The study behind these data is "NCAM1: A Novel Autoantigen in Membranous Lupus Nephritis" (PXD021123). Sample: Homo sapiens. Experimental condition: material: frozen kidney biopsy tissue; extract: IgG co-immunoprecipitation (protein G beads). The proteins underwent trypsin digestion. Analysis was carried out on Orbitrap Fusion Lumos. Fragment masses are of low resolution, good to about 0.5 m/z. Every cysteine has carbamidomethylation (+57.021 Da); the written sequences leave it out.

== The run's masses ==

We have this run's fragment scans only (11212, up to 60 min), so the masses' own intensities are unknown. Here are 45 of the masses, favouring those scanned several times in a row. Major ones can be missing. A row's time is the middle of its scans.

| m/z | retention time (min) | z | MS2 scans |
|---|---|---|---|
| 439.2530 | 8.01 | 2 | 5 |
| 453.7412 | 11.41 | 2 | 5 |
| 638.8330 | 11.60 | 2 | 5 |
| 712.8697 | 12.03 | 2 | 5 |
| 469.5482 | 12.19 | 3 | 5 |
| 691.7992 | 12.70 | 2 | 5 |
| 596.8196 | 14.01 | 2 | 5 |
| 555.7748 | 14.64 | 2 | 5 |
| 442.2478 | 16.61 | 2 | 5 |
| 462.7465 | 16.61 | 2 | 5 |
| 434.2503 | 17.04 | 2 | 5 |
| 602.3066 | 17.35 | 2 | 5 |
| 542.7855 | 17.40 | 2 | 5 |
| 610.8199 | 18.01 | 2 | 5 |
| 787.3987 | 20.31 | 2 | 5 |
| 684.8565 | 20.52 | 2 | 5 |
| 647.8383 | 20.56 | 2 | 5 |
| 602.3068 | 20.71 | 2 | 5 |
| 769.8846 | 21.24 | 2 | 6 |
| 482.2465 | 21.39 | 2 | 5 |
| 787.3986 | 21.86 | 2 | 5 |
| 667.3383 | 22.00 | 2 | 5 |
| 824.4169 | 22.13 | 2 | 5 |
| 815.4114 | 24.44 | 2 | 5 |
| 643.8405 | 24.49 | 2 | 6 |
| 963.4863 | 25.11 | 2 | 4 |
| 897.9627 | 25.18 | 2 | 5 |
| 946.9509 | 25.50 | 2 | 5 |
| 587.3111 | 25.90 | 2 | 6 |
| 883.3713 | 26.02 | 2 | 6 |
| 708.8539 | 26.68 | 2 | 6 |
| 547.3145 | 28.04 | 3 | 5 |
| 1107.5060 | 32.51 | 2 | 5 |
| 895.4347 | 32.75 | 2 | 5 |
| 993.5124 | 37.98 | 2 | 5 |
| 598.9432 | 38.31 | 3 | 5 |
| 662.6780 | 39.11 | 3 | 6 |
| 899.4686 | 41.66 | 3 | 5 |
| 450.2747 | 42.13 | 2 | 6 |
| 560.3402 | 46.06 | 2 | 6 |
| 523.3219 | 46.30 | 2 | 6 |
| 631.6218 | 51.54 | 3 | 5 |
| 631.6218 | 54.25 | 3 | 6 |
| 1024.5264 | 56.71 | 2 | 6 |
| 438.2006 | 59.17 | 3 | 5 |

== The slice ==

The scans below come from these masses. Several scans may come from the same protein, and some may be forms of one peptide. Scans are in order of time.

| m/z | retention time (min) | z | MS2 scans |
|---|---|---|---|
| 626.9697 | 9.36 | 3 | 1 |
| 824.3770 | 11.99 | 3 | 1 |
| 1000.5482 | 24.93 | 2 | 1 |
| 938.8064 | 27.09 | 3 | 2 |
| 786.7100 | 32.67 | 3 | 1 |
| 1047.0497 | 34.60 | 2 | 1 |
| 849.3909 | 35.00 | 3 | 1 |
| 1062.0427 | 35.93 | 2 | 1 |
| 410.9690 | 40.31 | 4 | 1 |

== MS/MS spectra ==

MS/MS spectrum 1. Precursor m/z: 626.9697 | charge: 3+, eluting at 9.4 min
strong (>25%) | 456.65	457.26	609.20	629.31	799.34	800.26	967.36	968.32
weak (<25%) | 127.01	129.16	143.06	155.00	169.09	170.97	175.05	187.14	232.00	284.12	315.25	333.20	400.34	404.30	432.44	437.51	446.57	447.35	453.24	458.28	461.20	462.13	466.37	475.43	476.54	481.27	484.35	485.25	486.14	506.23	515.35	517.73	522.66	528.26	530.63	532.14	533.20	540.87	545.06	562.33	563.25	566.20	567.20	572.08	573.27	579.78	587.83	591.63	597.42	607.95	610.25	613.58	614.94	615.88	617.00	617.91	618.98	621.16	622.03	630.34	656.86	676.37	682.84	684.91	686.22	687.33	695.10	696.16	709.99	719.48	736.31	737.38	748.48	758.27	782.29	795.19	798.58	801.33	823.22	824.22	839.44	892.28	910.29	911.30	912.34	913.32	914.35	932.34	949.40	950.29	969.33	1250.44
Top candidate: KGPP[Oxidation]GP[Oxidation]P[Oxidation]GSSGP[Oxidation]P[Oxidation]GPAGATGR (confidence 65%); KGP[Oxidation]P[Oxidation]GPP[Oxidation]GSSGP[Oxidation]P[Oxidation]GPAGATGR (confidence 5%)
Too few site-determining ions to place the modification firmly.
From: Collagen alpha-4(IV) chain (COL4A4, P53420), if the peptide is right
Explained peaks (best match):
y10 2+: 456.65
y9: 799.34
b11: 967.36
y7: 629.31
b11 13C: 968.32
y9 13C: 800.26
y7 2+: 315.25
y8: 686.22
y9 2+: 400.34
y6: 532.14
y5: 461.20
y10: 912.34
y11 2+: 485.25
b10: 910.29
y7 13C: 630.34
parent-H2O 3+: 621.16
b9: 823.22
y8 13C: 687.33
y10 13C: 913.32
b10 13C: 911.30
b5: 453.24
b8: 736.31
y5 13C: 462.13
b10-H2O: 892.28
b14: 1250.44
y9-NH3: 782.29
b8 13C: 737.38
y1: 175.05
y6 13C: 533.20
b6: 566.20
y2: 232.00

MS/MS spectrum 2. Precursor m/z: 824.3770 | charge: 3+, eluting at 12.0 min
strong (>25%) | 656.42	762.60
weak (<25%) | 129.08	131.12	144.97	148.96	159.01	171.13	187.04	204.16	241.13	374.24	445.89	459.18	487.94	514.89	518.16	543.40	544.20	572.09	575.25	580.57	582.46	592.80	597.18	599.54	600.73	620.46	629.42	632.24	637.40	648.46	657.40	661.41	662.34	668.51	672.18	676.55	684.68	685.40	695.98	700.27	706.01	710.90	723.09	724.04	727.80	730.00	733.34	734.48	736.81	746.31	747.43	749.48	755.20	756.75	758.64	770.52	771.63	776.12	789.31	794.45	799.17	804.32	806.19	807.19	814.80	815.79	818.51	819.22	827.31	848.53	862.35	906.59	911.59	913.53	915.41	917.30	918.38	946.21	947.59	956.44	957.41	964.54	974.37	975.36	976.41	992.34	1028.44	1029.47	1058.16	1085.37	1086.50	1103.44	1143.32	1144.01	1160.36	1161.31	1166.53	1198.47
Top candidate: GEP[Oxidation]GPQGHAGAQGP[Oxidation]P[Oxidation]GP[Oxidation]P[Oxidation]GINGSP[Oxidation]GGK (confidence 70%)
From: Collagen alpha-1(III) chain (COL3A1, P02461), if the peptide is right
Explained peaks:
y25 3+: 762.60
y14 2+: 656.42
y11 2+: 514.89
y4: 374.24
y15 2+ or b15-H2O 2+: 684.68
y11: 1028.44
y20 2+: 917.30
b2: 187.04
a2: 159.01
y11 13C: 1029.47
b12: 1103.44
b11-H2O: 957.41
y6: 518.16
y7: 632.24
y10: 915.41
b13: 1160.36
b13 13C: 1161.31
y2: 204.16

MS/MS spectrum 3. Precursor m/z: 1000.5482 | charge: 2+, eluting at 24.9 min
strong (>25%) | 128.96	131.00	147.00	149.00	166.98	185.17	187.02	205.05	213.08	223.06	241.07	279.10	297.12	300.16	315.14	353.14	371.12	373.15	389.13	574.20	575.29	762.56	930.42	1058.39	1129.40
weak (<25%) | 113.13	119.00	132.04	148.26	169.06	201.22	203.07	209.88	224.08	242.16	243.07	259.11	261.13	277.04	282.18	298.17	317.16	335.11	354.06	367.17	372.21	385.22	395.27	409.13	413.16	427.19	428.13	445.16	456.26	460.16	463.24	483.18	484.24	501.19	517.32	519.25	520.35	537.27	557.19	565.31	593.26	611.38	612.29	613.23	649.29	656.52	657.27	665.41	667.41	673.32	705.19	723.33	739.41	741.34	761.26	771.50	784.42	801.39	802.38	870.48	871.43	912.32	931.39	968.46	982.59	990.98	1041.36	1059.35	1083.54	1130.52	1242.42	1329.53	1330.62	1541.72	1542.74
Top candidate: no peptide assigned

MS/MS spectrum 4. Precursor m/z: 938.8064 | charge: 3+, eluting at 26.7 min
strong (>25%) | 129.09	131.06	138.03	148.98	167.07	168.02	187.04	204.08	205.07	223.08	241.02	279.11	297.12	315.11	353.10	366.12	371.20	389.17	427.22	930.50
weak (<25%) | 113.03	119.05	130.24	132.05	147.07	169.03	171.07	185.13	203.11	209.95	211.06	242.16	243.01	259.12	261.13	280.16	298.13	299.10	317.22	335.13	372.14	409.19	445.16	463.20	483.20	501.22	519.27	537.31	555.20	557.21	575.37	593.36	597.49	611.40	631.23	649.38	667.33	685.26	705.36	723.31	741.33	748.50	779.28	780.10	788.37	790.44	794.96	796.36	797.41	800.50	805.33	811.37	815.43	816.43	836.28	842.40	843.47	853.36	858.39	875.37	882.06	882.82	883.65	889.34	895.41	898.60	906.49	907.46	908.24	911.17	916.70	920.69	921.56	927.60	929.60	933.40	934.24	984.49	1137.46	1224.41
Top candidate: unidentified

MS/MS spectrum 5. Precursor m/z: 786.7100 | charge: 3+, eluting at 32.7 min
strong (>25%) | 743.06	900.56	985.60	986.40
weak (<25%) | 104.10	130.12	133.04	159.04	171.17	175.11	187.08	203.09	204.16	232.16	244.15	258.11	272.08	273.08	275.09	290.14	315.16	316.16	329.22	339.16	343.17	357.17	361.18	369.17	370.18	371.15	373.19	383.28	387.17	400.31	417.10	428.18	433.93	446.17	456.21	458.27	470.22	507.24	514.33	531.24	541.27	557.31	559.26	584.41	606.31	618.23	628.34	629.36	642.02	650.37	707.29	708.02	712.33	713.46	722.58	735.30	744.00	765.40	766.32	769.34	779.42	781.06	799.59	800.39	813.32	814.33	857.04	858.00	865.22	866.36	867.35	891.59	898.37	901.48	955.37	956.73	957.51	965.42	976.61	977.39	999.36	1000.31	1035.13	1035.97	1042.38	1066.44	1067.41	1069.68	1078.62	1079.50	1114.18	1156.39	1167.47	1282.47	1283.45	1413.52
Top candidate: MASVGLSDIAMDTTVTHATSHGR (confidence 99%)
From: Basement membrane-specific heparan sulfate proteoglycan core protein (HSPG2, P98160)
Explained peaks:
y19 2+: 985.60
y17 2+: 900.56
y14 2+: 743.06
y21 2+: 1078.62
y16 2+ or b17-H2O 2+: 857.04
b3-H2O: 272.08
y15 2+: 799.59
b3: 290.14
y8: 866.36
y20 2+: 1035.13
y1: 175.11
b2: 203.09
b4-H2O: 371.15
y5: 557.31
y19-H2O 2+: 976.61
y7: 765.40
y6: 628.34
y13 2+: 707.29
y8 13C: 867.35
y11 2+: 584.41
y22 2+: 1114.18
y12 2+: 642.02
y9: 965.42
b6-H2O: 541.27
y4: 456.21
y6 13C: 629.36
y3: 369.17
y2: 232.16
y7 13C: 766.32
b5: 446.17
b6: 559.26

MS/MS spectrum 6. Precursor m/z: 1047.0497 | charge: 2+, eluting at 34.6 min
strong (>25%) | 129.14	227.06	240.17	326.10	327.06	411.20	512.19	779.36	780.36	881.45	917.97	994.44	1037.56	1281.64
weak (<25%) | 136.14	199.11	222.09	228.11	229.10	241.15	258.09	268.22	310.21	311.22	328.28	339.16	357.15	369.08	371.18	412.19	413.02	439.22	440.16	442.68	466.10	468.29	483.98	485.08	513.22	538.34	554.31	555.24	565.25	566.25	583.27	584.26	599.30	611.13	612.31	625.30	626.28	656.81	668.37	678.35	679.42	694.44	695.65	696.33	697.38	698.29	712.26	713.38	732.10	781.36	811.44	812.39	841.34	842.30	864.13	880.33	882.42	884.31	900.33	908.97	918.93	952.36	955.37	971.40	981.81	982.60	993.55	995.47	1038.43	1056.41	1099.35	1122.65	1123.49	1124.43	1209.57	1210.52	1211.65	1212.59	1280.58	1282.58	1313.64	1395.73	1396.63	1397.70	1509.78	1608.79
Top candidate: no confident match

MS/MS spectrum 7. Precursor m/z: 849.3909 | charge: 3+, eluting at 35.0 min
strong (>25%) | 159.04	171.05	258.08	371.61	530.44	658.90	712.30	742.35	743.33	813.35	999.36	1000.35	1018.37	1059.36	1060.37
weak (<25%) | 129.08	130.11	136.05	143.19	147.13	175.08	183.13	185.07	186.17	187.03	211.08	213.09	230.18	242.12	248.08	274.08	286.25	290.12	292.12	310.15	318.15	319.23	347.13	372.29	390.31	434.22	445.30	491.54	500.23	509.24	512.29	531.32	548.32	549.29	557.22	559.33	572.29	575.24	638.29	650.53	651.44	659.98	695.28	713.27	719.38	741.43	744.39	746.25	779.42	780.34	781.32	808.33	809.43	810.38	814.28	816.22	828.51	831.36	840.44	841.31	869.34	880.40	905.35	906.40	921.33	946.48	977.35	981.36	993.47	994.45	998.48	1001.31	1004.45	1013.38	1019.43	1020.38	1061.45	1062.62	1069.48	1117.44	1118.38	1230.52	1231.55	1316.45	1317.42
Top candidate: QELEEILHEM[Oxidation]EARLEEEEDR via the M+3 peak (confidence 85%)
From: Myosin-11 (MYH11, P35749)
Explained peaks:
b6: 742.35
b13 2+: 813.35
b6 13C: 743.33
y11 2+: 712.30
b2: 258.08
y10 2+: 638.29
b14 2+: 869.34
a2: 230.18
y1: 175.08
y2: 290.12
b4: 500.23
b16 2+: 998.48
y4: 548.32

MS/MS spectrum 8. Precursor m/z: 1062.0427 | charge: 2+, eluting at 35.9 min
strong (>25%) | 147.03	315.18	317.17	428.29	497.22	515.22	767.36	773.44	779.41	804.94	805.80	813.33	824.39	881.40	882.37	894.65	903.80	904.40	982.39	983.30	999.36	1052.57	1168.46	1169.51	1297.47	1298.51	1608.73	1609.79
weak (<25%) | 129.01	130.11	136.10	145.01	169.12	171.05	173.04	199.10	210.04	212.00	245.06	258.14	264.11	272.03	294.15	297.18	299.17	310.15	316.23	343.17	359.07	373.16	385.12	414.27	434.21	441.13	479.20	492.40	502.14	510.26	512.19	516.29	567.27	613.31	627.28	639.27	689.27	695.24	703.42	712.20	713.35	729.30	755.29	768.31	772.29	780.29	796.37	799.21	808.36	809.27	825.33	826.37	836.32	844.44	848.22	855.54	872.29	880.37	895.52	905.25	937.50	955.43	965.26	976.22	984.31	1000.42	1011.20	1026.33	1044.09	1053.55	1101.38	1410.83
Top candidate: ATGSPTPTLEWTGGPGGQLPAK (confidence 99%)
From: Basement membrane-specific heparan sulfate proteoglycan core protein (HSPG2, P98160)
Explained peaks:
y16 2+: 804.94
y3: 315.18
y10: 881.40
y11: 982.39
y18 2+: 904.40
b6-H2O: 497.22
y12: 1168.46
y11 13C: 983.30
b6: 515.22
y1: 147.03
y10 13C: 882.37
y12 13C: 1169.51
y8: 767.36
y13: 1297.47
b4: 317.17
y4: 428.29
y16 13C: 1609.79
y13 13C: 1298.51
y16: 1608.73
y9: 824.39
b9-H2O: 808.36
b10-H2O: 937.50
y8 13C: 768.31
b10: 955.43
y1-H2O: 129.01
b2: 173.04
b5: 414.27
b4-H2O: 299.17
y3-H2O: 297.18
b9-H2O 13C: 809.27
b8-H2O: 695.24
y14: 1410.83
y6: 613.31
y20 2+: 976.22
y17 2+: 855.54
b3-H2O: 212.00
a2: 145.01
b6 13C: 516.29

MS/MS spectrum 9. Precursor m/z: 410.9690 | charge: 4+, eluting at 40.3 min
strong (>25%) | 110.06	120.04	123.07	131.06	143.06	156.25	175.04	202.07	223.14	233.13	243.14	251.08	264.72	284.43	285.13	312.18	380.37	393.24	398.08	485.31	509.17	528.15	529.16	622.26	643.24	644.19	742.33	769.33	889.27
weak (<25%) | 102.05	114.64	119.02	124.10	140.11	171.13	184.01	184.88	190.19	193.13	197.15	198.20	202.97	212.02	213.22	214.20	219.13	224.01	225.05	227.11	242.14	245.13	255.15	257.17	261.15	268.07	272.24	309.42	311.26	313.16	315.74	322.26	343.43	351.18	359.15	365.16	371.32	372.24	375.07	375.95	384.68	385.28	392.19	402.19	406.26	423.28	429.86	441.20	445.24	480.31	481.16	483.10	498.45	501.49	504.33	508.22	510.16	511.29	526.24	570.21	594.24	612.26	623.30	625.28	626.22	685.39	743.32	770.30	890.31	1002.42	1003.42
Top candidate: LQLFHLFVDSEHR (confidence 99%)
From: N-acetyltransferase 8 (NAT8, Q9UHE5)
Explained peaks:
y5: 643.24
imm. F: 120.04
y4: 528.15
y2: 312.18
b5-NH3: 622.26
imm. H: 110.06
y1: 175.04
y6: 742.33
y4 2+: 264.72
y5 13C: 644.19
y7: 889.27
y4 13C: 529.16
y7 13C: 890.31
b2: 242.14
b2-NH3: 225.05
y6 13C: 743.32
y3: 441.20
y9 2+: 570.21
y8: 1002.42
y7 2+: 445.24
b5-NH3 13C: 623.30
y8 13C: 1003.42

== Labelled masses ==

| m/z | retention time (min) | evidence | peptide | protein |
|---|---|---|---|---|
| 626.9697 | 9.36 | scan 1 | KGPP[Oxidation]GP[Oxidation]P[Oxidation]GSSGP[Oxidation]P[Oxidation]GPAGATGR (uncertain) | COL4A4, if the peptide is right |
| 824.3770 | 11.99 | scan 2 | GEP[Oxidation]GPQGHAGAQGP[Oxidation]P[Oxidation]GP[Oxidation]P[Oxidation]GINGSP[Oxidation]GGK (uncertain) | COL3A1, if the peptide is right |
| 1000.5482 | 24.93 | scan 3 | unassigned | - |
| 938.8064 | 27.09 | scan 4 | unassigned | - |
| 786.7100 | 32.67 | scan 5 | MASVGLSDIAMDTTVTHATSHGR | HSPG2 |
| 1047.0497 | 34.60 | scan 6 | unassigned | - |
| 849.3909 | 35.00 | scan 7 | QELEEILHEM[Oxidation]EARLEEEEDR via the M+3 peak | MYH11 |
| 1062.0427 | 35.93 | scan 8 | ATGSPTPTLEWTGGPGGQLPAK | HSPG2 |
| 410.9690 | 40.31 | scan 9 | LQLFHLFVDSEHR | NAT8 |

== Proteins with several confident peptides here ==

- Scans 5 and 8: 2 peptides of Basement membrane-specific heparan sulfate proteoglycan core protein (HSPG2, P98160). These scans cover residues 702-724 and 1889-1910 of its 4391 residues.